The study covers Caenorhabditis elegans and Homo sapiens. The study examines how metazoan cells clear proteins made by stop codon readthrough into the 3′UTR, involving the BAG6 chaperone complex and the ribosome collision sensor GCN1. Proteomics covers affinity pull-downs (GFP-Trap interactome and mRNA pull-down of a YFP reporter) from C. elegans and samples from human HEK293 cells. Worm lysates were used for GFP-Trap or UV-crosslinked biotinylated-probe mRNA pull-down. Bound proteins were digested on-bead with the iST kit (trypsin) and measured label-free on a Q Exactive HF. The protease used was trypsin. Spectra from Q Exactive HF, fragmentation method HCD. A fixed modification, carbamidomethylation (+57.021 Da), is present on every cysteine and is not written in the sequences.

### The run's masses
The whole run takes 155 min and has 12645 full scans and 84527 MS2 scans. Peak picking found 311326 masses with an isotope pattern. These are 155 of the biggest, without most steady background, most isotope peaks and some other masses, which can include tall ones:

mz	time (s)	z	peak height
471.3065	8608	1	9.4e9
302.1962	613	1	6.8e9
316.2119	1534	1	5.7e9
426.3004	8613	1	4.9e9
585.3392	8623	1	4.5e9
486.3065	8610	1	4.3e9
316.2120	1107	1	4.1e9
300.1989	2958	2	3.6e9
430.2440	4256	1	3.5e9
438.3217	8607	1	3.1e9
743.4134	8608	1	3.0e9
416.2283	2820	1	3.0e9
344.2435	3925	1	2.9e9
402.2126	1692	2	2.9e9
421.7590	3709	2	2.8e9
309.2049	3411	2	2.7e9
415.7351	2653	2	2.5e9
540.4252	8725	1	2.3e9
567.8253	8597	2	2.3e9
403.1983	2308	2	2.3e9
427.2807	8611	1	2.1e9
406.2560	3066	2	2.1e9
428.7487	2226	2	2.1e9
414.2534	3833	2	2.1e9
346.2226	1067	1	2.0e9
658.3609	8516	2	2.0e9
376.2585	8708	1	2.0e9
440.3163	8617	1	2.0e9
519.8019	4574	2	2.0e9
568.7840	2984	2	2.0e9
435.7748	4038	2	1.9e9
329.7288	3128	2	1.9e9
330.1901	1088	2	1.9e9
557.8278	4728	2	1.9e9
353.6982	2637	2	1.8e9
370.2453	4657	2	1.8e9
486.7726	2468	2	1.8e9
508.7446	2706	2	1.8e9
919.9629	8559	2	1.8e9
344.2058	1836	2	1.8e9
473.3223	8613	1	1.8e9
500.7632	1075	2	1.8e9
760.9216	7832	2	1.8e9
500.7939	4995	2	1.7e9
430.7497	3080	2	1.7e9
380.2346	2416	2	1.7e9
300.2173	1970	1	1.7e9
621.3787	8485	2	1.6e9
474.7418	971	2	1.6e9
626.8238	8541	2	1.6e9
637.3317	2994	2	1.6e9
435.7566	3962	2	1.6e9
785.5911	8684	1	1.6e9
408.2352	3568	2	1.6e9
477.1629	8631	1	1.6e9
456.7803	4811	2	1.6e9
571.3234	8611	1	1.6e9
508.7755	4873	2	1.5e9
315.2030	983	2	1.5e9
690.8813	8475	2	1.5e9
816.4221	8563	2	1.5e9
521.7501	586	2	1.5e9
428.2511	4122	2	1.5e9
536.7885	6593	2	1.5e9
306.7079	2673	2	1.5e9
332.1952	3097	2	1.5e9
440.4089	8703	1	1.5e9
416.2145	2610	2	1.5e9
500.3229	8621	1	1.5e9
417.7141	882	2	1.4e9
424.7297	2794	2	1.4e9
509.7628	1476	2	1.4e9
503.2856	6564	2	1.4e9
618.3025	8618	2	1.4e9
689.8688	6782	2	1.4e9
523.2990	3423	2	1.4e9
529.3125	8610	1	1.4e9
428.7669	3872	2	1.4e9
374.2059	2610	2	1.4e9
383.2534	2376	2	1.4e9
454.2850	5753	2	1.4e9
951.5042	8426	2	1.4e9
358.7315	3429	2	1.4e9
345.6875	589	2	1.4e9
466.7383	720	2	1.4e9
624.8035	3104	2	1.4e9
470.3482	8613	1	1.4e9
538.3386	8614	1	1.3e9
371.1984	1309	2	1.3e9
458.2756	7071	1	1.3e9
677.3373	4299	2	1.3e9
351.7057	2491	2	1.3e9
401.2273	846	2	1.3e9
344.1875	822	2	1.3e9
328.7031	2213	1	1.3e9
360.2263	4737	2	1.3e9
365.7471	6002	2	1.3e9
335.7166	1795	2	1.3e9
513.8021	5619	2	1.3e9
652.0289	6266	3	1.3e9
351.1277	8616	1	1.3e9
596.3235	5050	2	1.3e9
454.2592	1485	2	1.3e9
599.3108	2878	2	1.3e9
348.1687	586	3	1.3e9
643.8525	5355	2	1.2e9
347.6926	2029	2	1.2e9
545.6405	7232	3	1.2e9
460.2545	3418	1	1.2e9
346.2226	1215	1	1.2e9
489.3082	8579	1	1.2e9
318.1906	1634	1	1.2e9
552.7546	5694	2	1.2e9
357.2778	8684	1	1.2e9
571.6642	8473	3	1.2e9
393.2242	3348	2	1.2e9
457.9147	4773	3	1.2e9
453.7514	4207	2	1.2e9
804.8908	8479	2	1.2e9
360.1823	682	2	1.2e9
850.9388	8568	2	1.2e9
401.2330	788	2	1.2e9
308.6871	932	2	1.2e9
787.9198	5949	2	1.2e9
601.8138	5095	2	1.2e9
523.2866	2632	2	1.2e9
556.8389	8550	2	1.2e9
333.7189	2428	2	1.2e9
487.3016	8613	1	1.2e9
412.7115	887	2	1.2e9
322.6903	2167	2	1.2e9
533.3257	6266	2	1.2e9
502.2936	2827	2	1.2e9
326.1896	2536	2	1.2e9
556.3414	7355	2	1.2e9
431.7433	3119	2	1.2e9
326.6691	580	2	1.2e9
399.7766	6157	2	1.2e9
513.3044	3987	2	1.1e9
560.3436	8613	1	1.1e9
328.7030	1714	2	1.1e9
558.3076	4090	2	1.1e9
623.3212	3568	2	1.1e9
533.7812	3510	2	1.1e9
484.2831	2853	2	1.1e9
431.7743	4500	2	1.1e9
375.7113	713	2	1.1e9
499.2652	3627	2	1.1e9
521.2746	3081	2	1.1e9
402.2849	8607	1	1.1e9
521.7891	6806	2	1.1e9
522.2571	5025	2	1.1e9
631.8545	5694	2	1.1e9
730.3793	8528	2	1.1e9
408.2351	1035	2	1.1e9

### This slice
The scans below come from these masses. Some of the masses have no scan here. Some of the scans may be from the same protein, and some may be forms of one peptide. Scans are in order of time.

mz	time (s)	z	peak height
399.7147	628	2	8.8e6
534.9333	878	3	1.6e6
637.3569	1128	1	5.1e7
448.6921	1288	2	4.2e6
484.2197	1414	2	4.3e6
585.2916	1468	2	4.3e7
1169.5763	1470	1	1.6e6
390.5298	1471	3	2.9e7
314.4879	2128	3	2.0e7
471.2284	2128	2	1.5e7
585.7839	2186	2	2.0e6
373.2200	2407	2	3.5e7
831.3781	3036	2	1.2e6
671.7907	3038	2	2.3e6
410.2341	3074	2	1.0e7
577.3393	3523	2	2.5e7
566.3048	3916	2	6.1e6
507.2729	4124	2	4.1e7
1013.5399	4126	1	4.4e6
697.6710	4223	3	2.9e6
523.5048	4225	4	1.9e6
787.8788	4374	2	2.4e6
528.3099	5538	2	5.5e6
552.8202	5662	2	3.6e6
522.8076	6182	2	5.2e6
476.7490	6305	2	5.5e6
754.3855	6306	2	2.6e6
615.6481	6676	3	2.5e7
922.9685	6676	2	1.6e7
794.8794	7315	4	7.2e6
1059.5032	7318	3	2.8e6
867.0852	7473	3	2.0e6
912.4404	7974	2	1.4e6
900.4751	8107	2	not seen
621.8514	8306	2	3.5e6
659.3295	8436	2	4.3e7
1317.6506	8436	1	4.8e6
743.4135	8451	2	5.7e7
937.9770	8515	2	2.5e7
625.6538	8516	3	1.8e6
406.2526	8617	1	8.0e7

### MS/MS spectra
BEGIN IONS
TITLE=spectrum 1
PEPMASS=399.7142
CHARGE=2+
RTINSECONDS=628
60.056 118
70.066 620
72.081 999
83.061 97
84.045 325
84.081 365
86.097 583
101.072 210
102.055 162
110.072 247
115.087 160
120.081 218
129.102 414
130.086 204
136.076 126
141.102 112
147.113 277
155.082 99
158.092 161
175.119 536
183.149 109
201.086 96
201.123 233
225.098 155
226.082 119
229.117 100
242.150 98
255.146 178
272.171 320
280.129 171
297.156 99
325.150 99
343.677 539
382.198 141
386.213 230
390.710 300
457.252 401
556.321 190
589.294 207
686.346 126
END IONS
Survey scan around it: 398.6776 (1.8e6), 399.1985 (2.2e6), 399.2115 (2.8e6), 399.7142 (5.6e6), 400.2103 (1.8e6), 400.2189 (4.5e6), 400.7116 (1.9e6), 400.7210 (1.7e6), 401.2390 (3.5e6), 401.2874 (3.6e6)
Peak identities: {"y1 +R": 175.119, "y2 +P": 272.171, "y3 +N": 386.213, "y4 +A": 457.252, "y5 +V": 556.321, "y1-NH3": 158.092, "y2-NH3": 255.146, "b2-H2O": 225.098, "b2-NH3": 226.082, "b3-NH3": 325.150, "a1": 101.072, "parent-H2O(2+)": 390.710, "immonium P": 70.066, "immonium V": 72.081, "immonium Q-NH3": 84.045}
Best match: QNVANPR
Assignment confidence: 0.99

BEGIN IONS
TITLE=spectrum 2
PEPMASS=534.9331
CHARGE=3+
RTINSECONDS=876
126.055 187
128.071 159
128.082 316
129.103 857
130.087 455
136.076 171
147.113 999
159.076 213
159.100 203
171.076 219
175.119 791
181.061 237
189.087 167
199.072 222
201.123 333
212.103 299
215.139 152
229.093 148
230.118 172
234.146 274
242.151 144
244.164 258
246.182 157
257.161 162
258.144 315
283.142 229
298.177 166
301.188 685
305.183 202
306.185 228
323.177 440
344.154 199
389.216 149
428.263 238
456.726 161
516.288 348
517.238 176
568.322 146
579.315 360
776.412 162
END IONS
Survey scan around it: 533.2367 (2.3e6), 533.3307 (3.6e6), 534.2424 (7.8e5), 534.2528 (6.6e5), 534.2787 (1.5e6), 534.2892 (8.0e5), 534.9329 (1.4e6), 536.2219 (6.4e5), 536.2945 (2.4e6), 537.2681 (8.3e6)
Peak identities: {"y1 +K": 147.113, "y2 +V": 246.182, "y5 +HAN": 568.322, "y7 +HA": 776.412, "y11(2+)": 579.315, "y1-H2O": 129.103, "y1-NH3": 130.087, "b2-H2O": 199.072, "a2": 189.087, "GGN internal": 229.093, "PNA internal": 283.142}
Best match: ESGGNPNAVHAHANVK picked at isotope +1
Assignment confidence: 0.90

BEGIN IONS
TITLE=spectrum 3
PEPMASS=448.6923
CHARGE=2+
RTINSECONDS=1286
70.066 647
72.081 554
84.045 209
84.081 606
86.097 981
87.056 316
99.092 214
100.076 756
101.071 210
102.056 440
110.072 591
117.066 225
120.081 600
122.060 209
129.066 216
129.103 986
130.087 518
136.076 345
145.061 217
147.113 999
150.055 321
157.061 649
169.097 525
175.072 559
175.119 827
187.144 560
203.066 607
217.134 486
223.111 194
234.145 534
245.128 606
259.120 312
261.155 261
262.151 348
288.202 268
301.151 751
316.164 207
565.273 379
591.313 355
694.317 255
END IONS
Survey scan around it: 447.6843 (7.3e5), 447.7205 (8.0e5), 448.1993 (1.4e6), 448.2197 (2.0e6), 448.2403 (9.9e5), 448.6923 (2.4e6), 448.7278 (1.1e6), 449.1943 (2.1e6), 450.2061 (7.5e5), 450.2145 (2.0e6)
Peak identities: {"y1 +R": 175.119, "y2 +S": 262.151, "y4 +TW[+15.9949]": 565.273, "y5 +E": 694.317, "b2 +SD": 203.066, "y2-NH3": 245.128, "a2": 175.072, "immonium E-H2O": 84.045, "immonium E": 102.056}
Best match: SDETW[+15.9949]SR
Assignment confidence: 0.65

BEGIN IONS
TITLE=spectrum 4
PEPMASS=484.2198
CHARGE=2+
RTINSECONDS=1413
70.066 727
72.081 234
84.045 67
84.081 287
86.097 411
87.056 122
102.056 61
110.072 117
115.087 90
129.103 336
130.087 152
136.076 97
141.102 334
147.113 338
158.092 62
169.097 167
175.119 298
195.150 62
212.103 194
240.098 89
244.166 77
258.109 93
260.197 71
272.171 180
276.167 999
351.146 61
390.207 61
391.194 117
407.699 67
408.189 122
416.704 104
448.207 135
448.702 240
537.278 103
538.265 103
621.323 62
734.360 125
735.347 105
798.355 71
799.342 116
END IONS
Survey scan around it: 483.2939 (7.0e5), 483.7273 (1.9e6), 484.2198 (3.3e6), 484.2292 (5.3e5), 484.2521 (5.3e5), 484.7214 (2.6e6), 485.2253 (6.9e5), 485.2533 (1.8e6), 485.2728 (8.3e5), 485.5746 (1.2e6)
Peak identities: none made
Best match: not identified

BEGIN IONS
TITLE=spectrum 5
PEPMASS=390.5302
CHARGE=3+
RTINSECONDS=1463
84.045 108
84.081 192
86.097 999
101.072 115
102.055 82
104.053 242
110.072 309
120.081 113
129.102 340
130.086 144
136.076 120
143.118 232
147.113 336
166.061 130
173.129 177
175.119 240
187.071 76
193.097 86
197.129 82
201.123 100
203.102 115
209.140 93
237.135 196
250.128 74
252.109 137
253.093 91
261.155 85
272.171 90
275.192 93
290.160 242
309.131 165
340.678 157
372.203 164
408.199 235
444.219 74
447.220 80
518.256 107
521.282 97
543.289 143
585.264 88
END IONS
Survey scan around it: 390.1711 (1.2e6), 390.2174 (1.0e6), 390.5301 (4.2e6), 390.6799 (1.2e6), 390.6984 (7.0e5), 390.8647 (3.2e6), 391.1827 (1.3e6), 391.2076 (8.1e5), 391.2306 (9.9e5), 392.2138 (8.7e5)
Peak identities: {"y1 +K": 147.113, "y2 +N": 261.155, "y4 +DA": 447.220, "y5 +A": 518.256, "b2 +NH": 252.109, "b3 +G": 309.131, "b4 +V": 408.199, "b5 +I": 521.282, "y1-H2O": 129.102, "y1-NH3": 130.086, "AD internal": 187.071, "immonium K-NH3": 84.081, "immonium L/I": 86.097, "immonium M": 104.053, "immonium H": 110.072}
Best match: NHGVIMADANK
Assignment confidence: 0.99

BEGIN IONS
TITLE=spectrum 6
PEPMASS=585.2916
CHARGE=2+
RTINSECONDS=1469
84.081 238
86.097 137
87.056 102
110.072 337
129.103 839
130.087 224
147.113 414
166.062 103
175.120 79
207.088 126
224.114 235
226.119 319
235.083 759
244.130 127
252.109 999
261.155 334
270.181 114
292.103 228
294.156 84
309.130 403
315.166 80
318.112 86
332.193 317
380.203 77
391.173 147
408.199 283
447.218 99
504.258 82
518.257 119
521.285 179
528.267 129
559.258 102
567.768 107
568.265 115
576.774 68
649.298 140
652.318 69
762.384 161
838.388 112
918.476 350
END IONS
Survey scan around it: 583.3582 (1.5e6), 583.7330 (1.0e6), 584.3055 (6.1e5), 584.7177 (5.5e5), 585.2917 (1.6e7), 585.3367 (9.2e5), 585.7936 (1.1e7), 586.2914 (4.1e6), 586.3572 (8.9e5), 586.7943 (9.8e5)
Same neutral mass as scan 5, in a different charge state and at about the same time. Shared peaks include that scan's b2, b3, b4, b5, y1, y2, y4 and y5.
Peak identities: {"y1 +K": 147.113, "y2 +N": 261.155, "y3 +A": 332.193, "y4 +D": 447.218, "y5 +A": 518.257, "y6 +M": 649.298, "y7 +I": 762.384, "y9 +GV": 918.476, "y10(2+) +H": 528.267, "b2 +NH": 252.109, "b3 +G": 309.130, "b4 +V": 408.199, "b5 +I": 521.285, "b6 +M": 652.318, "b8 +AD": 838.388, "y1-H2O": 129.103, "y1-NH3": 130.087, "y2-NH3": 244.130, "y3-NH3": 315.166, "b2-NH3": 235.083, "b3-NH3": 292.103, "b4-NH3": 391.173, "b5-NH3": 504.258, "a1": 87.056, "a2": 224.114, "a4": 380.203, "parent-NH3(2+)": 576.774, "GVI internal": 270.181, "HGV internal": 294.156, "MAD internal": 318.112, "immonium K-NH3": 84.081, "immonium L/I": 86.097, "immonium H": 110.072}
Best match: NHGVIMADANK
Assignment confidence: 0.99

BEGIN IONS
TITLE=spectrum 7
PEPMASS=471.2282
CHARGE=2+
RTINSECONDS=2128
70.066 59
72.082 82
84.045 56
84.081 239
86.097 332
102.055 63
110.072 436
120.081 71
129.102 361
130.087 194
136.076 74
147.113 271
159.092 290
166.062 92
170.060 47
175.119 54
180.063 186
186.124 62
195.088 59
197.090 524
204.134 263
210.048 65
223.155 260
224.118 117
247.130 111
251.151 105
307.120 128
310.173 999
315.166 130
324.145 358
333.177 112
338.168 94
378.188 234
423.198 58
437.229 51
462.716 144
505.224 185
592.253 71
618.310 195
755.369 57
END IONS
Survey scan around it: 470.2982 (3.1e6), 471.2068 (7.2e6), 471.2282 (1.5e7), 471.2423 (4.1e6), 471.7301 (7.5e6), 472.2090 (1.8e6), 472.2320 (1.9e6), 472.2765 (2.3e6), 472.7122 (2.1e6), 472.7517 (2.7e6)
Peak identities: {"y1 +K": 147.113, "y2 +G": 204.134, "y3 +E": 333.177, "y5 +GD": 505.224, "y6 +I": 618.310, "y7 +H": 755.369, "y7(2+)": 378.188, "b2 +WH": 324.145, "b3 +I": 437.229, "y1-H2O": 129.102, "y1-NH3": 130.087, "y2-H2O": 186.124, "y3-H2O": 315.166, "parent-NH3(2+)": 462.716, "HI-CO internal": 223.155, "HI internal": 251.151, "HIGD internal": 423.198, "immonium E-H2O": 84.045, "immonium K-NH3": 84.081, "immonium L/I": 86.097, "immonium E": 102.055, "immonium H": 110.072, "immonium W": 159.092}
Best match: WHIGDEGK
Assignment confidence: 0.99

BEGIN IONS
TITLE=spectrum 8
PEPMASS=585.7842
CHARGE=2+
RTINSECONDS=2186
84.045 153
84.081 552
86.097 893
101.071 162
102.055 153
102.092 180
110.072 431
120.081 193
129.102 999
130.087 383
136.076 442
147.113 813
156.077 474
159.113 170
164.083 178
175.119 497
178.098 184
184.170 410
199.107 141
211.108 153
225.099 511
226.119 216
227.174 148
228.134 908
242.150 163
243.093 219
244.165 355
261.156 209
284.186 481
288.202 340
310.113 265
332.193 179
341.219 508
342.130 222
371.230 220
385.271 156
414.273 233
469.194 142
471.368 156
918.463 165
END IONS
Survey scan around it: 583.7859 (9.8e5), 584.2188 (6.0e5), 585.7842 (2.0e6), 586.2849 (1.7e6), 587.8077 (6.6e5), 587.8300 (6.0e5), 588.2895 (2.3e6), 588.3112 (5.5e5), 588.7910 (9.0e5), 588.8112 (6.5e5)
Compared with scan 5, this peptide measures about 0.99 Da heavier. Shared peaks include scan 5's y1 and y2. Moved by the same mass: that scan's b3 to 310.113.
Peak identities: {"y1 +K": 147.113, "y2 +N": 261.156, "y3 +A": 332.193, "y9": 918.463, "b3 +N[+0.9840]HG": 310.113, "y1-H2O": 129.102, "y1-NH3": 130.087, "a2": 225.099, "immonium K-NH3": 84.081, "immonium L/I": 86.097, "immonium H": 110.072}
Best match: N[+0.9840]HGVIMADANK
Assignment confidence: 0.95

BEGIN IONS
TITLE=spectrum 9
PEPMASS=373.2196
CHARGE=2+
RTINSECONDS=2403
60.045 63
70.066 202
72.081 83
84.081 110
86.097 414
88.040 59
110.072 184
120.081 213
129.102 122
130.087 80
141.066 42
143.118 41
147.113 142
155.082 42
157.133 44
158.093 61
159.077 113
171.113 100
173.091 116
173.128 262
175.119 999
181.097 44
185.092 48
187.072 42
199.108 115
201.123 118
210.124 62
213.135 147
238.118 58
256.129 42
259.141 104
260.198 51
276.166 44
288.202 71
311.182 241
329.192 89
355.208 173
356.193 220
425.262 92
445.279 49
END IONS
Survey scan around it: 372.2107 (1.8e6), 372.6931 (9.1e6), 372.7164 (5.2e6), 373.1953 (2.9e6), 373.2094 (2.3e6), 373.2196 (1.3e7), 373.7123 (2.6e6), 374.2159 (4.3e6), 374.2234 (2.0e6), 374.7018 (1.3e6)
Peak identities: none made
Best match: unknown

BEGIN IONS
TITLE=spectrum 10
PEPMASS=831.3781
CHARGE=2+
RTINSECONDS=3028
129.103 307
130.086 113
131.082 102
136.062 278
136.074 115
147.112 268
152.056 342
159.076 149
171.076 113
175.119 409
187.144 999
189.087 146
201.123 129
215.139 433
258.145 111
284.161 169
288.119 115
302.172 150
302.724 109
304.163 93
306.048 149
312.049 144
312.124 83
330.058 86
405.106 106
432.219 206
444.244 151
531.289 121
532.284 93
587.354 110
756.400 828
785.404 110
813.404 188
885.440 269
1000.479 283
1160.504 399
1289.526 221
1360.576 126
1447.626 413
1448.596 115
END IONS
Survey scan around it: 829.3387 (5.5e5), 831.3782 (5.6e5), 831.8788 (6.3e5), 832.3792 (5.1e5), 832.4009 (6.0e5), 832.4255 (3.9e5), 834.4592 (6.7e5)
Peak identities: {"y1 +R": 175.119, "y2 +E": 304.163, "y3 +Q": 432.219, "y4 +V": 531.289, "y6 +PQ": 756.400, "y7 +E": 885.440, "y8 +D": 1000.479, "y9 +C": 1160.504, "y10 +E": 1289.526, "y11 +A": 1360.576, "y12 +S": 1447.626, "b2 +TI": 215.139, "b3 +S": 302.172, "b3-H2O": 284.161, "a2": 187.144, "SA-CO internal": 131.082, "SA internal": 159.076, "IS internal": 201.123, "SAE internal": 288.119, "ECD internal": 405.106}
Best match: TISAECDEPQVQER
Assignment confidence: 0.99

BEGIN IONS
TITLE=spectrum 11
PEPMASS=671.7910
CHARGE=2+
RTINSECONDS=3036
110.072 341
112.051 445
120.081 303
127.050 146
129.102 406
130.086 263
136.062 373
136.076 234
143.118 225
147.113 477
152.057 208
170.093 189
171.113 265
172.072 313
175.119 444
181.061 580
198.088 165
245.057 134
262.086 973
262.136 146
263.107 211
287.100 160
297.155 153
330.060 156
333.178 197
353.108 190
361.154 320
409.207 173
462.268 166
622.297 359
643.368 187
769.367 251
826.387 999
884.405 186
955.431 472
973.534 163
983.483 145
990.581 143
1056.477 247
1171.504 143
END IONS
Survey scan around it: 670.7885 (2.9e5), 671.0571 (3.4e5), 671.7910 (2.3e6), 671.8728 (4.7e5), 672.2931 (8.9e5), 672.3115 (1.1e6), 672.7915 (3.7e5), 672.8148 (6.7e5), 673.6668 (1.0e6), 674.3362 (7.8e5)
Peak identities: {"y1 +R": 175.119, "y4 +TSV": 462.268, "y5 +C": 622.297, "y6 +F": 769.367, "y7 +G": 826.387, "y8 +E": 955.431, "y9 +T": 1056.477, "y10 +D": 1171.504, "b2 +GN": 172.072, "b3 +D": 287.100, "immonium F": 120.081}
Best match: GNDTEGFCTSVR
Assignment confidence: 0.99

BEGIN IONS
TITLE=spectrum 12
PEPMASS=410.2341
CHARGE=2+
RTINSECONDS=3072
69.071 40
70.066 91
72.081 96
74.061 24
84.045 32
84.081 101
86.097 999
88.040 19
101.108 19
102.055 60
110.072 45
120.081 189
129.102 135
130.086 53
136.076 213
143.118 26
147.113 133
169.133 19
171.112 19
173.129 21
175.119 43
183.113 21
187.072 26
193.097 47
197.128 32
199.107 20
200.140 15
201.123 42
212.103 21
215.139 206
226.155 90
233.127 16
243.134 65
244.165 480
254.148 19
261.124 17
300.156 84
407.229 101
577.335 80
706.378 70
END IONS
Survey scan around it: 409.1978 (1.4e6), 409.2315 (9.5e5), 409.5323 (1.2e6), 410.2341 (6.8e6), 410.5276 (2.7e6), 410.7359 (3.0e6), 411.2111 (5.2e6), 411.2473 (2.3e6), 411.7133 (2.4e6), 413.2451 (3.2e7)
Peak identities: {"y1 +K": 147.113, "y2 +P": 244.165, "y3 +Y": 407.229, "y5 +GI": 577.335, "y6 +E": 706.378, "b2 +IE": 243.134, "b3 +G": 300.156, "y1-H2O": 129.102, "y1-NH3": 130.086, "y2-H2O": 226.155, "a2": 215.139, "GI-CO internal": 143.118, "GI internal": 171.112, "EG internal": 187.072, "YP-CO internal": 233.127, "YP internal": 261.124, "immonium P": 70.066, "immonium E-H2O": 84.045, "immonium K-NH3": 84.081, "immonium L/I": 86.097, "immonium K": 101.108, "immonium E": 102.055, "immonium Y": 136.076}
Best match: IEGIYPK
Assignment confidence: 0.95

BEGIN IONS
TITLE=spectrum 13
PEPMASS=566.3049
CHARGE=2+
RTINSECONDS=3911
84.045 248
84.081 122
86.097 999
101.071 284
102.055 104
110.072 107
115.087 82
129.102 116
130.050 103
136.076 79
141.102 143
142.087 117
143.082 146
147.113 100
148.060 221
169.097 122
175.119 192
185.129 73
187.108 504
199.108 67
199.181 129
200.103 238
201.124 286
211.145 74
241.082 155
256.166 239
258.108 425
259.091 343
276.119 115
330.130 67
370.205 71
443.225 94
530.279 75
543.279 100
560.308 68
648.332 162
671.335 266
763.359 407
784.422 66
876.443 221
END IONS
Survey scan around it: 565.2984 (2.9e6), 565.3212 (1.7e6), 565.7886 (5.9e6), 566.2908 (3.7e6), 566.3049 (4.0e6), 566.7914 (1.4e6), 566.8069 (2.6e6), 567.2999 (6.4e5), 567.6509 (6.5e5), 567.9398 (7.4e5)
Peak identities: {"y1 +R": 175.119, "y6": 648.332, "y7 +D": 763.359, "y8 +I": 876.443, "b2 +AA": 143.082, "b3 +L": 256.166, "a2": 115.087, "immonium E-H2O": 84.045, "immonium L/I": 86.097, "immonium E": 102.055}
Best match: AALIDSSEVAR
Assignment confidence: 0.99

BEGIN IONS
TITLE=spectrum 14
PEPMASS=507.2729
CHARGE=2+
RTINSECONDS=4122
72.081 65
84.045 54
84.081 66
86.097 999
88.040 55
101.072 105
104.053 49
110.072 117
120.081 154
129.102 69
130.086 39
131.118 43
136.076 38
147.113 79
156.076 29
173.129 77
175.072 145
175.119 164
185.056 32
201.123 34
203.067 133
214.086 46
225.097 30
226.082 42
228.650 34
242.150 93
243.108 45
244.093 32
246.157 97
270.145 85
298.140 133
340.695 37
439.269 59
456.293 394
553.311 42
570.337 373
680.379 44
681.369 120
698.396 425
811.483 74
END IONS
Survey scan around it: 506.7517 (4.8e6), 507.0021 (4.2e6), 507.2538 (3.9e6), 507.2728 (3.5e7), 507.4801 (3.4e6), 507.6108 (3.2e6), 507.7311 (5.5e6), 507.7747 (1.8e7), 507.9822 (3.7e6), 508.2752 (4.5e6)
Peak identities: {"y1 +R": 175.119, "y2 +A": 246.157, "y4 +PL": 456.293, "y4(2+)": 228.650, "y5 +N": 570.337, "y6 +Q": 698.396, "y7 +I": 811.483, "b2 +DS": 203.067, "y4-NH3": 439.269, "y5-NH3": 553.311, "y6-NH3": 681.369, "b2-H2O": 185.056, "b3-H2O": 298.140, "a1": 88.040, "a2": 175.072, "SI-CO internal": 173.129, "SI internal": 201.123, "IQ internal": 242.150, "QN internal": 243.108, "immonium Q-NH3": 84.045, "immonium L/I": 86.097, "immonium Q": 101.072}
Best match: DSIQNPLAR
Assignment confidence: 0.99

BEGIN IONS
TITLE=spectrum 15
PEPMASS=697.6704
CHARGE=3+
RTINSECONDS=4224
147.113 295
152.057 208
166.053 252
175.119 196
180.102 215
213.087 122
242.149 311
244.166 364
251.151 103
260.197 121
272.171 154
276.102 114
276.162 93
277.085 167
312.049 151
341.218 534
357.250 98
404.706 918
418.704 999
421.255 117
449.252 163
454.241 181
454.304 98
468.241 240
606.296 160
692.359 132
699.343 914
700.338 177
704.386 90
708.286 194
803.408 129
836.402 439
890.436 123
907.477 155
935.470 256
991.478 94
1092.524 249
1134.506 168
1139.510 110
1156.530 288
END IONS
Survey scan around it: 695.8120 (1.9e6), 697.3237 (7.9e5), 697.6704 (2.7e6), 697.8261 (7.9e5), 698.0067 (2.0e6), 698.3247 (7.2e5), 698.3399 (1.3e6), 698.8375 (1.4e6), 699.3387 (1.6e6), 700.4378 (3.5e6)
Peak identities: {"y1 +M[+15.9949]": 166.053, "y6": 708.286, "y10": 1156.530, "b6": 699.343, "b7 +H": 836.402, "b7(2+)": 418.704, "b8 +V": 935.470, "b8(2+)": 468.241, "b12(2+)": 692.359, "y2-H2O": 276.102, "y2-NH3": 277.085, "y10-NH3": 1139.510, "b16-H2O(2+)": 890.436, "a8": 907.477, "LH internal": 251.151, "PTLH internal": 449.252}
Best match: DDRIAQHVPTLHPTSEQM[+15.9949]
Assignment confidence: 0.90

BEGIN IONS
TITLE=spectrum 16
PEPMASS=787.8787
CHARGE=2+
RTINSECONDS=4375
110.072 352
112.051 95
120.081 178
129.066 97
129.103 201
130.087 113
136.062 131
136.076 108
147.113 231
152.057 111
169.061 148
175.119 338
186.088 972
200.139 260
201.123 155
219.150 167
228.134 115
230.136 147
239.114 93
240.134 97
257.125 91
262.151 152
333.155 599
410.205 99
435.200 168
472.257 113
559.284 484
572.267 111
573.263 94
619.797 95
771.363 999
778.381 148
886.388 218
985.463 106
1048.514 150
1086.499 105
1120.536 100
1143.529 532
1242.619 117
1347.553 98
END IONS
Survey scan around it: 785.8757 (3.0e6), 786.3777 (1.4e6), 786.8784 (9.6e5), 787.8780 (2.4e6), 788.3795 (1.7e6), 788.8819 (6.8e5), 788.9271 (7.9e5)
Peak identities: {"y1 +R": 175.119, "y4 +PAE": 472.257, "y5 +S": 559.284, "y7 +PD": 771.363, "y8 +D": 886.388, "y9 +V": 985.463, "y10 +T": 1086.499, "y11 +G": 1143.529, "y11(2+)": 572.267, "b2 +GQ": 186.088, "b3 +F": 333.155, "b2-NH3": 169.061, "b6-NH3": 573.263, "TV internal": 201.123, "immonium F": 120.081}
Best match: GQFVGTVDPDSPAER
Assignment confidence: 0.99

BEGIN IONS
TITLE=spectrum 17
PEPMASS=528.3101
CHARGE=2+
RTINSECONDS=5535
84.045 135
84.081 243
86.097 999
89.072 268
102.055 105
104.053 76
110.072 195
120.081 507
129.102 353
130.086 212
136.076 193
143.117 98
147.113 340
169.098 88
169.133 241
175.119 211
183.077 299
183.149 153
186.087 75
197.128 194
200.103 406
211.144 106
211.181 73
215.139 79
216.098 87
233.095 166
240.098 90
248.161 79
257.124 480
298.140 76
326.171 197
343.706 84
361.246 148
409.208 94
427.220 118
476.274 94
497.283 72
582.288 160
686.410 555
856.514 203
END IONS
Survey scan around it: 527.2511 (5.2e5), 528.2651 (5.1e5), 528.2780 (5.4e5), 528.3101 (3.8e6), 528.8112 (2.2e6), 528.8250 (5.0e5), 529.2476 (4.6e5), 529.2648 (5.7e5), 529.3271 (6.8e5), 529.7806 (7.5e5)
Peak identities: {"y1 +K": 147.113, "y3 +TL": 361.246, "y4 +D": 476.274, "y6 +PL": 686.410, "y6(2+)": 343.706, "y8 +GL": 856.514, "b2 +AQ": 200.103, "b3 +G": 257.124, "y1-H2O": 129.102, "y1-NH3": 130.086, "b2-NH3": 183.077, "b3-NH3": 240.098, "LP-CO internal": 183.149, "QG internal": 186.087, "TL-H2O internal": 197.128, "LP internal": 211.144, "TL internal": 215.139, "PLD internal": 326.171, "PLDT internal": 427.220, "immonium Q-NH3": 84.045, "immonium K-NH3": 84.081, "immonium L/I": 86.097}
Best match: AQGLPLDTLK
Assignment confidence: 0.99

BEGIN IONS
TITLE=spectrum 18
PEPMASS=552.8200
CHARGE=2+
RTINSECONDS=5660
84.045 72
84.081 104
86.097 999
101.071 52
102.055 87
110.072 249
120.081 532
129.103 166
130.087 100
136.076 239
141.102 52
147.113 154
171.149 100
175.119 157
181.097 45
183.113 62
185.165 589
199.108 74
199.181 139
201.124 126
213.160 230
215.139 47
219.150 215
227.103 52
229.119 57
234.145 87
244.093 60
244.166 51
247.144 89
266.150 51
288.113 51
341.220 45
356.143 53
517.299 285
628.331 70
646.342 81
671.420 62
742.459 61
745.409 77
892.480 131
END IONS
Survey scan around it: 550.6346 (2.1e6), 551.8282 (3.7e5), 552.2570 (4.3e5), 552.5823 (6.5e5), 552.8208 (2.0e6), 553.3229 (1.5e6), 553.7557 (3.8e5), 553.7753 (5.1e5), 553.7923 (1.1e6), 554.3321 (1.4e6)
Peak identities: {"y1 +K": 147.113, "y2 +S": 234.145, "y5 +PSV": 517.299, "y6 +E": 646.342, "y7 +V": 745.409, "y8 +F": 892.480, "b2 +LV": 213.160, "y1-H2O": 129.103, "y1-NH3": 130.087, "y6-H2O": 628.331, "a2": 185.165, "EP-CO internal": 199.108, "VE-CO internal": 201.124, "VF-CO internal": 219.150, "EP internal": 227.103, "VE internal": 229.119, "VF internal": 247.144, "immonium E-H2O": 84.045, "immonium K-NH3": 84.081, "immonium L/I": 86.097, "immonium E": 102.055, "immonium F": 120.081}
Best match: LVFVEPSVSK
Assignment confidence: 0.99

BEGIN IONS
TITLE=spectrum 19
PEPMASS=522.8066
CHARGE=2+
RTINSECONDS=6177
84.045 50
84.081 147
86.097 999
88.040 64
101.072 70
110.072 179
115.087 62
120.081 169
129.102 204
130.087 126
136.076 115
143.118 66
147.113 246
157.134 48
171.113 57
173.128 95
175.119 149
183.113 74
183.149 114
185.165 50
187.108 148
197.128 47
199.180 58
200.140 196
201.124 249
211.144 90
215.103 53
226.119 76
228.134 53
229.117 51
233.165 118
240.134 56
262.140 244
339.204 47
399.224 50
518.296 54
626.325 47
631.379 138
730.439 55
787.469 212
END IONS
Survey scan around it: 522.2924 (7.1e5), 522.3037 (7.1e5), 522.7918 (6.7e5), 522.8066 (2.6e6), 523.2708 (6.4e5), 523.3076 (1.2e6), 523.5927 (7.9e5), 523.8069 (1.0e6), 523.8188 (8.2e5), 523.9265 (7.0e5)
Peak identities: {"y1 +R": 175.119, "y4 +ETL": 518.296, "y5 +L": 631.379, "y7 +GV": 787.469, "b3-H2O": 240.134, "GVLE internal": 399.224, "immonium E-H2O": 84.045, "immonium L/I": 86.097}
Best match: GSIGVLETLR
Assignment confidence: 0.99

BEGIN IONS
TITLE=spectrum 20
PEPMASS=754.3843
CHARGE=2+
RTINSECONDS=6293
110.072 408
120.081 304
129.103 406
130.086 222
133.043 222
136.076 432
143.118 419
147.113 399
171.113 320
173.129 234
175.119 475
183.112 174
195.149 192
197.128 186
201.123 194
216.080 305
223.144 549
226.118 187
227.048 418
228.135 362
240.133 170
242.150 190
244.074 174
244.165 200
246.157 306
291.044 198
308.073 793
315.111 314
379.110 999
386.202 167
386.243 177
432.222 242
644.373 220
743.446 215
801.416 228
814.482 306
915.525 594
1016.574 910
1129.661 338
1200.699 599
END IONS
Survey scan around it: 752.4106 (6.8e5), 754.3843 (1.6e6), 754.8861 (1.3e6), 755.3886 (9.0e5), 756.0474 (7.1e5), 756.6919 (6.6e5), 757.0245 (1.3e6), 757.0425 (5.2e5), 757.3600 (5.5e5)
Peak identities: {"y1 +R": 175.119, "y2 +A": 246.157, "y4 +GE": 432.222, "y6 +LV": 644.373, "y7 +V": 743.446, "y8 +A": 814.482, "y9 +T": 915.525, "y10 +T": 1016.574, "y11 +L": 1129.661, "y12 +A": 1200.699, "b2 +CM[+15.9949]": 308.073, "b3 +A": 379.110, "b2-CH4SO": 244.074, "b3-CH4SO": 315.111, "a1": 133.043, "AV-CO internal": 143.118, "AV internal": 171.113}
Best match: CM[+15.9949]ALTTAVLVGEAR
Assignment confidence: 0.99

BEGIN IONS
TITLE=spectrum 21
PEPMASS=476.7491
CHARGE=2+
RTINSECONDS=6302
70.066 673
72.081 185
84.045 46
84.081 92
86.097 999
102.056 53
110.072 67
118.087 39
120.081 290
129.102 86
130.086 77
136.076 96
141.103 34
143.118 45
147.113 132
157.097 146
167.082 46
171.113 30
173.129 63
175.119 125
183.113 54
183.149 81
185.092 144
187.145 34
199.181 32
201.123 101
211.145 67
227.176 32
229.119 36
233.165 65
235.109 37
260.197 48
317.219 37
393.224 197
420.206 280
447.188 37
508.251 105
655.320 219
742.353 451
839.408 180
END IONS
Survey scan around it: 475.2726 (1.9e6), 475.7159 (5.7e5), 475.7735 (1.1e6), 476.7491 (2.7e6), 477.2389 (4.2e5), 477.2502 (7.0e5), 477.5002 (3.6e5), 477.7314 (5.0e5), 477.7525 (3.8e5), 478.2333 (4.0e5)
Peak identities: {"y1 +R": 175.119, "y3 +FA": 393.224, "y4 +D": 508.251, "y5 +F": 655.320, "y6 +S": 742.353, "y7 +P": 839.408, "y7(2+)": 420.206, "b2 +IP": 211.145, "a2": 183.149, "PS-CO internal": 157.097, "PS-H2O internal": 167.082, "PS internal": 185.092, "SF internal": 235.109, "PSFD internal": 447.188, "immonium P": 70.066, "immonium L/I": 86.097, "immonium F": 120.081}
Best match: IPSFDFAR
Assignment confidence: 0.99

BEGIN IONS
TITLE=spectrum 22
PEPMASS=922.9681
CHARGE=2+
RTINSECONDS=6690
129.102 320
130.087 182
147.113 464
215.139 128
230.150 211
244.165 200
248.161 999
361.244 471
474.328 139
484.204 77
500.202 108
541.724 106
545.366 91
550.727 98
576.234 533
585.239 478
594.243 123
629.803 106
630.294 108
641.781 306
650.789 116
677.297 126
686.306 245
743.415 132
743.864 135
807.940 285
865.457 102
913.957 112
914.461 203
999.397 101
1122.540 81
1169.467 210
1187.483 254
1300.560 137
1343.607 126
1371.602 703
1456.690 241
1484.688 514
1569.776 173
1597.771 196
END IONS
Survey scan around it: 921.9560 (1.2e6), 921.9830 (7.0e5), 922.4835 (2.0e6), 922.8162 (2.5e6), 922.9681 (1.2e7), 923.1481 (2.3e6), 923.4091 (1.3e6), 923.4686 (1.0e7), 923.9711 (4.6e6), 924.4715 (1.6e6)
Peak identities: {"y1 +K": 147.113, "y2 +T": 248.161, "y3 +I": 361.244, "y4 +I": 474.328, "y5 +A": 545.366, "y14(2+)": 743.415, "y15(2+) +E": 807.940, "y16(2+) +D": 865.457, "b9": 999.397, "b9(2+)": 500.202, "b10(2+) +T": 550.727, "b11 +S": 1187.483, "b11(2+)": 594.243, "b12 +L": 1300.560, "b12(2+)": 650.789, "b13 +A": 1371.602, "b13(2+)": 686.306, "b14 +I": 1484.688, "b15 +I": 1597.771, "y1-H2O": 129.102, "y1-NH3": 130.087, "y2-H2O": 230.150, "b10-H2O(2+)": 541.724, "b11-H2O": 1169.467, "b11-H2O(2+)": 585.239, "b12-H2O(2+)": 641.781, "b13-H2O(2+)": 677.297, "a13": 1343.607, "a14": 1456.690, "a15": 1569.776, "parent-H2O(2+)": 913.957, "parent-NH3(2+)": 914.461, "IT internal": 215.139}
Best match: DDEPERDAATSLAIITK
Assignment confidence: 0.99

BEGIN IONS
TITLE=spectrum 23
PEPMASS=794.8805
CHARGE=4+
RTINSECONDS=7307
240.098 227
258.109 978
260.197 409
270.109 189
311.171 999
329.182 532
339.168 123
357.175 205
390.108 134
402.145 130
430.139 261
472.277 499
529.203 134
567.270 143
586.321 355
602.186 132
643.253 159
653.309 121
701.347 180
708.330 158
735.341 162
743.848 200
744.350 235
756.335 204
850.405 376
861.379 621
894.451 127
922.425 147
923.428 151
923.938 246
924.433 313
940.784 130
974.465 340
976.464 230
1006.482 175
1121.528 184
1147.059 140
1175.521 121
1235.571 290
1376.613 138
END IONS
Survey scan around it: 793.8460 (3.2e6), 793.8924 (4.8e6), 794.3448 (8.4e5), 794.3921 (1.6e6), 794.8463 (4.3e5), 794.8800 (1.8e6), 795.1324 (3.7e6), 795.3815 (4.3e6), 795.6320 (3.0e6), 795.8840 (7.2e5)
Peak identities: {"y2 +IK": 260.197, "y4 +PD": 472.277, "y5 +N": 586.321, "y6 +D": 701.347, "y7 +C": 861.379, "y8 +I": 974.465, "y9 +F": 1121.528, "y10 +N": 1235.571, "y17(2+)": 976.464, "y25(3+)": 940.784, "b3 +EAG": 258.109, "b4 +V": 357.175, "b3-H2O": 240.098, "b4-H2O": 339.168, "a4": 329.182, "PDG internal": 270.109, "CDN internal": 390.108, "PDGC internal": 430.139, "PDGCVN internal": 643.253}
Best match: EAGVPDGCVNIIHGQHSAVNFICDNPDIK
Assignment confidence: 0.90

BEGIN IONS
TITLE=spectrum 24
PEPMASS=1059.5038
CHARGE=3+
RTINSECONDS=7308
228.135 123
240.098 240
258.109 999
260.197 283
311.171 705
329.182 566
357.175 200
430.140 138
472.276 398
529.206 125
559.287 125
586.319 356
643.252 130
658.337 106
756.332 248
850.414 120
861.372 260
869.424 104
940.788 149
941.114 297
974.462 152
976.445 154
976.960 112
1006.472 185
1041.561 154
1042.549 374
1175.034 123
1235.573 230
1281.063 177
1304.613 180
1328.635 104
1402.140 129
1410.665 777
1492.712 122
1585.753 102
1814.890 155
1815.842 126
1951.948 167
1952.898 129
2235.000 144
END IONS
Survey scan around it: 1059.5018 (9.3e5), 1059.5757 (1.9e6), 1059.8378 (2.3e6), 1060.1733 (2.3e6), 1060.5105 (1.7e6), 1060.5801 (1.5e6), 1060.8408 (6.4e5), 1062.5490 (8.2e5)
Same neutral mass as scan 23, in a different charge state and at about the same time. Shared peaks include scan 23's b3, b4, y2, y4, y5, y7, y8 and y10.
Peak identities: {"y2 +IK": 260.197, "y4 +PD": 472.276, "y5 +N": 586.319, "y7 +CD": 861.372, "y8 +I": 974.462, "y10 +NF": 1235.573, "y13 +SAV": 1492.712, "y23(2+)": 1304.613, "y25(2+) +PD": 1410.665, "b3 +EAG": 258.109, "b4 +V": 357.175, "y25-NH3(2+)": 1402.140, "b3-H2O": 240.098, "a4": 329.182, "NI internal": 228.135, "PDGC internal": 430.140, "PDGCV internal": 529.206, "PDGCVN internal": 643.252}
Best match: EAGVPDGCVNIIHGQHSAVNFICDNPDIK
Assignment confidence: 0.90

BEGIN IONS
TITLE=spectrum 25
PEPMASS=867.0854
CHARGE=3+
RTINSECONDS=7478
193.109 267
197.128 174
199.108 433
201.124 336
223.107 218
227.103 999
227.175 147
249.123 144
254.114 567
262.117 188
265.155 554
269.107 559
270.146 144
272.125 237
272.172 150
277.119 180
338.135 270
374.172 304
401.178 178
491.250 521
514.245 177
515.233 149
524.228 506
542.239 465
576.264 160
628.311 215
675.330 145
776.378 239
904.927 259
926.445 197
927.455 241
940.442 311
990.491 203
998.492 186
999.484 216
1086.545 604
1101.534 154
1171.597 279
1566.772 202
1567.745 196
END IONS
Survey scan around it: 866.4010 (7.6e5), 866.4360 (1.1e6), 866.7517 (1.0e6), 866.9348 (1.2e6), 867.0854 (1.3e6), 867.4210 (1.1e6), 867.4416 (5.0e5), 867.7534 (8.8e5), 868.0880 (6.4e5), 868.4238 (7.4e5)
Peak identities: {"y2 +FV": 265.155, "y4 +PE": 491.250, "b2 +HM": 269.107, "b5 +SSV": 542.239, "b14(2+)": 776.378, "b16(2+) +EQ": 904.927, "b17(2+) +A": 940.442, "b5-H2O": 524.228, "a5": 514.245, "PEF internal": 374.172}
Best match: HMSSVPVGYTNLQHEQAVEPEFV picked at isotope +1
Assignment confidence: 0.90

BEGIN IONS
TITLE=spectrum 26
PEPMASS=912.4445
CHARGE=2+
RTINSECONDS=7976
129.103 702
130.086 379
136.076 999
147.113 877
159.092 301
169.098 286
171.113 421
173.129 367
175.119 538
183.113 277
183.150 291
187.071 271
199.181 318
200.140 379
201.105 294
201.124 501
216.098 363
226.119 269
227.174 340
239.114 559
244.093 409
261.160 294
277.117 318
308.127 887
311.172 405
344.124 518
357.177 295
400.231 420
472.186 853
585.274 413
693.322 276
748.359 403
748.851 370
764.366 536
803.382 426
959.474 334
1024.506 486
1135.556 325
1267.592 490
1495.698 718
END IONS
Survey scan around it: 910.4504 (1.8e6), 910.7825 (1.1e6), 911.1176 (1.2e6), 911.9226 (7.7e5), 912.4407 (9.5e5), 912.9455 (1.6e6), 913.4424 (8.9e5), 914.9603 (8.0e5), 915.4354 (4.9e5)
Peak identities: {"y1 +K": 147.113, "y6": 693.322, "y7 +A": 764.366, "y9 +IF": 1024.506, "y11 +DQ": 1267.592, "y13 +PM": 1495.698, "y13(2+)": 748.359, "b2 +IS": 201.124, "y1-H2O": 129.103, "y1-NH3": 130.086, "y10-NH3": 1135.556, "y14-H2O(2+)": 803.382, "b2-H2O": 183.113, "b3-H2O": 311.172, "a2": 173.129, "DQI internal": 357.177, "QPMD internal": 472.186, "PMDQI internal": 585.274}
Best match: ISQPMDQIFAN[+0.9840]SAICK
Assignment confidence: 0.75

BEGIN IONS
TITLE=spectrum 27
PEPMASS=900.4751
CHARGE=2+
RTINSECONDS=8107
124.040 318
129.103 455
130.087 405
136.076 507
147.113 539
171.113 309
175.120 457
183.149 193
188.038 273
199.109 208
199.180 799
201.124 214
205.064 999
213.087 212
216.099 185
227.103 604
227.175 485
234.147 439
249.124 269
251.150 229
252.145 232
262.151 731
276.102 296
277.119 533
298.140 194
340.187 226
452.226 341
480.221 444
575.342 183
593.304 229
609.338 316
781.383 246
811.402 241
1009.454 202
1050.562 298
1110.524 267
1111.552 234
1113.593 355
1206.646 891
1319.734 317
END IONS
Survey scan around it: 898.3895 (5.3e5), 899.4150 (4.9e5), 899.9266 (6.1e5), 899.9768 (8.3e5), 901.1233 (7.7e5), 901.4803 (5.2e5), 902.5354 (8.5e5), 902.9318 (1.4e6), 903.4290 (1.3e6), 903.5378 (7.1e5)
Peak identities: {"y1 +K": 147.113, "y2 +S": 234.147, "y5 +DLI": 575.342, "b2 +II": 227.175, "y1-H2O": 129.103, "y1-NH3": 130.087, "a2": 199.180}
Best match: IIANEDNQDLVDLISK
Assignment confidence: 0.90
Other contenders: VDQHIGVTFAGLIADSR picked at isotope +1, 0.05

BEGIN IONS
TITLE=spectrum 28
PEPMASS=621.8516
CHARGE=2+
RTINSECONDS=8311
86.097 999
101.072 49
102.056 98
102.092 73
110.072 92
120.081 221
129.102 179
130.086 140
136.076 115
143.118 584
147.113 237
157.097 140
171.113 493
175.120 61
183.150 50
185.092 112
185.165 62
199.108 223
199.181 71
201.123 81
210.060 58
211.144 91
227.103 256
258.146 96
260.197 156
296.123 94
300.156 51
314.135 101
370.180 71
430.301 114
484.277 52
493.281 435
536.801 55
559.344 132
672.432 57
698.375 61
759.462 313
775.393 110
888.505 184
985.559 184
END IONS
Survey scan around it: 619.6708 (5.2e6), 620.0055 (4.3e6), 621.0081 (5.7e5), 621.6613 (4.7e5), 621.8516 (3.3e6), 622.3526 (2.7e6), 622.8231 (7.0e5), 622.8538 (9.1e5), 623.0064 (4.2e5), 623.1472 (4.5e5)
Peak identities: {"y1 +K": 147.113, "y2 +L": 260.197, "y4 +GI": 430.301, "y5 +E": 559.344, "y6 +I": 672.432, "y7 +S": 759.462, "y8 +E": 888.505, "y9 +P": 985.559, "y9(2+)": 493.281, "y10(2+) +S": 536.801, "b2 +GL": 171.113, "b3 +S": 258.146, "y1-H2O": 129.102, "y1-NH3": 130.086, "y9-H2O(2+)": 484.277, "a2": 143.118, "SP-CO internal": 157.097, "SP internal": 185.092, "PE-CO internal": 199.108, "LS internal": 201.123, "PE internal": 227.103, "SPE-H2O internal": 296.123, "IEG internal": 300.156, "SPE internal": 314.135, "immonium L/I": 86.097, "immonium E": 102.056}
Best match: GLSPESIEGILK
Assignment confidence: 0.99

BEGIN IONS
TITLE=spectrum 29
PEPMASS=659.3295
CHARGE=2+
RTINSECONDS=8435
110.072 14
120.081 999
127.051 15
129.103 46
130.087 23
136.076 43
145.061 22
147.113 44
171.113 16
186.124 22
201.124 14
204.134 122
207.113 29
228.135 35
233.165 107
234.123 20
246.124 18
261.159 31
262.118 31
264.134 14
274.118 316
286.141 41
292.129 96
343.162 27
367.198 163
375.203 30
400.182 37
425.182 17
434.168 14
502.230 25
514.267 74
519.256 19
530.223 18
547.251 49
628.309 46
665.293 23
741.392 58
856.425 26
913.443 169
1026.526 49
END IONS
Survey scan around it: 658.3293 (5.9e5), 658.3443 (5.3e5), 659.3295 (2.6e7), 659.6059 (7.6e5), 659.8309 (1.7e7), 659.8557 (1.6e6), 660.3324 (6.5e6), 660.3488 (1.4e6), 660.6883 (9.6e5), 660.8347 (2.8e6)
Peak identities: {"y1 +K": 147.113, "y2 +G": 204.134, "y3 +Y": 367.198, "y4 +F": 514.267, "y5 +N": 628.309, "y6 +L": 741.392, "y7 +D": 856.425, "y8 +G": 913.443, "y9 +L": 1026.526, "b2 +GS": 145.061, "b3 +F": 292.129, "y1-H2O": 129.103, "y1-NH3": 130.087, "y2-H2O": 186.124, "b2-H2O": 127.051, "b3-H2O": 274.118, "a3": 264.134, "LG internal": 171.113, "LN internal": 228.135, "FL-CO internal": 233.165, "NF-CO internal": 234.123, "FL internal": 261.159, "NF internal": 262.118, "LGD internal": 286.141, "DLN internal": 343.162, "LNF internal": 375.203, "GDLN internal": 400.182, "NFY internal": 425.182, "immonium F": 120.081, "immonium Y": 136.076}
Best match: GSFLGDLNFYGK
Assignment confidence: 0.99

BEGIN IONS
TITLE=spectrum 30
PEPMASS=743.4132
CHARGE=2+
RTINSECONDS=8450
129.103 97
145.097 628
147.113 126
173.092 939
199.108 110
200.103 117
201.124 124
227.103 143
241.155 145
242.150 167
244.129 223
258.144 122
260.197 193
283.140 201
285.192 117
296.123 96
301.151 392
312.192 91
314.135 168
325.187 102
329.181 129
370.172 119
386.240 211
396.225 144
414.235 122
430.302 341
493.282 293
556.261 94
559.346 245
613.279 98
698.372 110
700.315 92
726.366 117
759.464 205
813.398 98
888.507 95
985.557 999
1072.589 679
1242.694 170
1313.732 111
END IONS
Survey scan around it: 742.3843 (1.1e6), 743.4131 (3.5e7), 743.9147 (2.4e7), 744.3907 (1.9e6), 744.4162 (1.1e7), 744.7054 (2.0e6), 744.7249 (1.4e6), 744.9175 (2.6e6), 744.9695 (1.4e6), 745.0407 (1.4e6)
Against scan 28, this peptide measures about 243.12 Da heavier. Shared peaks include scan 28's y1, y2, y4, y5, y7, y8, y9 and y9(2+). Shifted by that mass: that scan's b2 to 414.235 (b5 here).
Peak identities: {"y1 +K": 147.113, "y2 +L": 260.197, "y4 +GI": 430.302, "y5 +E": 559.346, "y7 +SI": 759.464, "y8 +E": 888.507, "y9 +P": 985.557, "y9(2+)": 493.282, "y10 +S": 1072.589, "y12 +GL": 1242.694, "y13 +A": 1313.732, "b2 +TA": 173.092, "b3 +A": 244.129, "b4 +G": 301.151, "b5 +L": 414.235, "y1-H2O": 129.103, "b4-H2O": 283.140, "b5-H2O": 396.225, "a2": 145.097, "a5": 386.240, "PE-CO internal": 199.108, "AAG internal": 200.103, "LS internal": 201.124, "PE internal": 227.103, "AGL internal": 242.150, "GLS internal": 258.144, "SPE-H2O internal": 296.123, "SPE internal": 314.135, "AGLS internal": 329.181, "PESIE internal": 556.261, "PESIEG internal": 613.279}
Best match: TAAGLSPESIEGILK
Assignment confidence: 0.99

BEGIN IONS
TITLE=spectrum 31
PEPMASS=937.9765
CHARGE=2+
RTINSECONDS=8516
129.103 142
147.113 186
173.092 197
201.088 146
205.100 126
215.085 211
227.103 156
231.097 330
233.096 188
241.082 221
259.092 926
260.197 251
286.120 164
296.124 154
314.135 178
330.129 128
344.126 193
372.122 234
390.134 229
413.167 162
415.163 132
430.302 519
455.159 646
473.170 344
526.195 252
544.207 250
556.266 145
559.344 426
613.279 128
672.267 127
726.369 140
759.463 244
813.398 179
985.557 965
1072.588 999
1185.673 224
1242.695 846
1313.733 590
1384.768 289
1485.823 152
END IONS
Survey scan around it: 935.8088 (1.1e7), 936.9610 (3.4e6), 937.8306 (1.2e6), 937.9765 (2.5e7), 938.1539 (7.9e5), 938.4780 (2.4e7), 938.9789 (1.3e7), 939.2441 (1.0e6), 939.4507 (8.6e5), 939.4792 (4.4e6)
Against scan 30, the neutral mass is about 389.13 Da heavier. Shared peaks include that scan's y2, y4, y5, y7, y9, y10, y12 and y13.
Peak identities: {"y1 +K": 147.113, "y2 +L": 260.197, "y4 +GI": 430.302, "y5 +E": 559.344, "y7 +SI": 759.463, "y9 +PE": 985.557, "y10 +S": 1072.588, "y11 +L": 1185.673, "y12 +G": 1242.695, "y13 +A": 1313.733, "y14 +A": 1384.768, "y15 +T": 1485.823, "b2 +EE": 259.092, "b3 +M": 390.134, "y1-H2O": 129.103, "b2-H2O": 241.082, "b3-H2O": 372.122, "b4-H2O": 473.170, "b5-H2O": 544.207, "b7-H2O": 672.267, "a2": 231.097, "TA internal": 173.092, "MT-CO internal": 205.100, "MT-H2O internal": 215.085, "PE internal": 227.103, "MT internal": 233.096, "SPE-H2O internal": 296.124, "SPE internal": 314.135, "PESIE internal": 556.266, "PESIEG internal": 613.279}
Best match: EEMTAAGLSPESIEGILK
Assignment confidence: 0.99

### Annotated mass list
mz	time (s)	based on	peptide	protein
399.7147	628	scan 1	QNVANPR	eif-3.C
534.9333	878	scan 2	ESGGNPNAVHAHANVK picked at isotope +1	tln-1
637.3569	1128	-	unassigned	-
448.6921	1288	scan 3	SDETW[+15.9949]SR (uncertain)	col-184, if the peptide is right
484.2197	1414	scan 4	unassigned	-
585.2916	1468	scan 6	NHGVIMADANK	alh-8
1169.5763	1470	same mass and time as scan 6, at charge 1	NHGVIMADANK	alh-8
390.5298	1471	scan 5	NHGVIMADANK	alh-8
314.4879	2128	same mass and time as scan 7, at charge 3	WHIGDEGK	pck-1
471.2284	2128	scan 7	WHIGDEGK	pck-1
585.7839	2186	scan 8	N[+0.9840]HGVIMADANK	alh-8
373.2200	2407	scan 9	unassigned	-
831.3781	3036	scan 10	TISAECDEPQVQER	tln-1
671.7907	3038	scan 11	GNDTEGFCTSVR	tln-1
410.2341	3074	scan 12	IEGIYPK	lron-8
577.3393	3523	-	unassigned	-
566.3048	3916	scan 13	AALIDSSEVAR	tln-1
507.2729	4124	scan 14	DSIQNPLAR	txdc-12.1
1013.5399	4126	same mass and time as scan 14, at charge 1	DSIQNPLAR	txdc-12.1
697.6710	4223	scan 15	DDRIAQHVPTLHPTSEQM[+15.9949]	sar-1
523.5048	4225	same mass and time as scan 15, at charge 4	DDRIAQHVPTLHPTSEQM[+15.9949]	sar-1
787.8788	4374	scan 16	GQFVGTVDPDSPAER	nrfl-1
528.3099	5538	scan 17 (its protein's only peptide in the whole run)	AQGLPLDTLK	taco-1 (rests on one peptide)
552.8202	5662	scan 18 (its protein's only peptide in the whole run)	LVFVEPSVSK	Aminotransferase class I/classII large domain-containing protein (G5EE32) (rests on one peptide)
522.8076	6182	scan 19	GSIGVLETLR	tln-1
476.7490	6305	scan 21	IPSFDFAR	lron-8
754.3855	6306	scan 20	CM[+15.9949]ALTTAVLVGEAR	alh-8
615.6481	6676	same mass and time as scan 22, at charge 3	DDEPERDAATSLAIITK	dct-16
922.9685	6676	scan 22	DDEPERDAATSLAIITK	dct-16
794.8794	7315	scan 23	EAGVPDGCVNIIHGQHSAVNFICDNPDIK	alh-8
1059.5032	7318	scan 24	EAGVPDGCVNIIHGQHSAVNFICDNPDIK	alh-8
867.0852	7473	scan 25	HMSSVPVGYTNLQHEQAVEPEFV picked at isotope +1	lron-8
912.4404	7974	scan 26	ISQPMDQIFAN[+0.9840]SAICK (uncertain)	asp-3, if the peptide is right
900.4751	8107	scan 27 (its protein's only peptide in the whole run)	IIANEDNQDLVDLISK	mip-2 (rests on one peptide)
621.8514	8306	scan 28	GLSPESIEGILK	dct-16
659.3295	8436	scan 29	GSFLGDLNFYGK	alh-8
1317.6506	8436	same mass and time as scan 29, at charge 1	GSFLGDLNFYGK	alh-8
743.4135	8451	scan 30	TAAGLSPESIEGILK	dct-16
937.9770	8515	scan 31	EEMTAAGLSPESIEGILK	dct-16
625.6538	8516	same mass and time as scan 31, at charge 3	EEMTAAGLSPESIEGILK	dct-16
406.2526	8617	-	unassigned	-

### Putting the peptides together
- Scans 2, 10, 11, 13 and 19: 5 peptides of FERM domain-containing protein (tln-1, G5EGK1). These scans cover residues 720-733, 1324-1333, 1431-1442, 1474-1484 and 1795-1810 of its 2553 residues.
- Scans 5, 6, 8, 20, 23, 24 and 29: 4 peptides of Probable methylmalonate-semialdehyde/malonate-semialdehyde dehydrogenase [acylating], mitochondrial (alh-8, P52713). These scans cover residues 217-245, 278-288, 307-320 and 479-490 of its 523 residues.
- Scans 12, 21 and 25: 3 peptides of LRRCT domain-containing protein (lron-8, Q9N5D7). These scans cover residues 166-172, 190-197 and 319-341 of its 341 residues.
- Scans 22, 28, 30 and 31: 4 peptides of DAF-16/FOXO Controlled, germline Tumor affecting (dct-16, Q9XX57). These scans cover residues 10-27 and 36-52 of its 90 residues.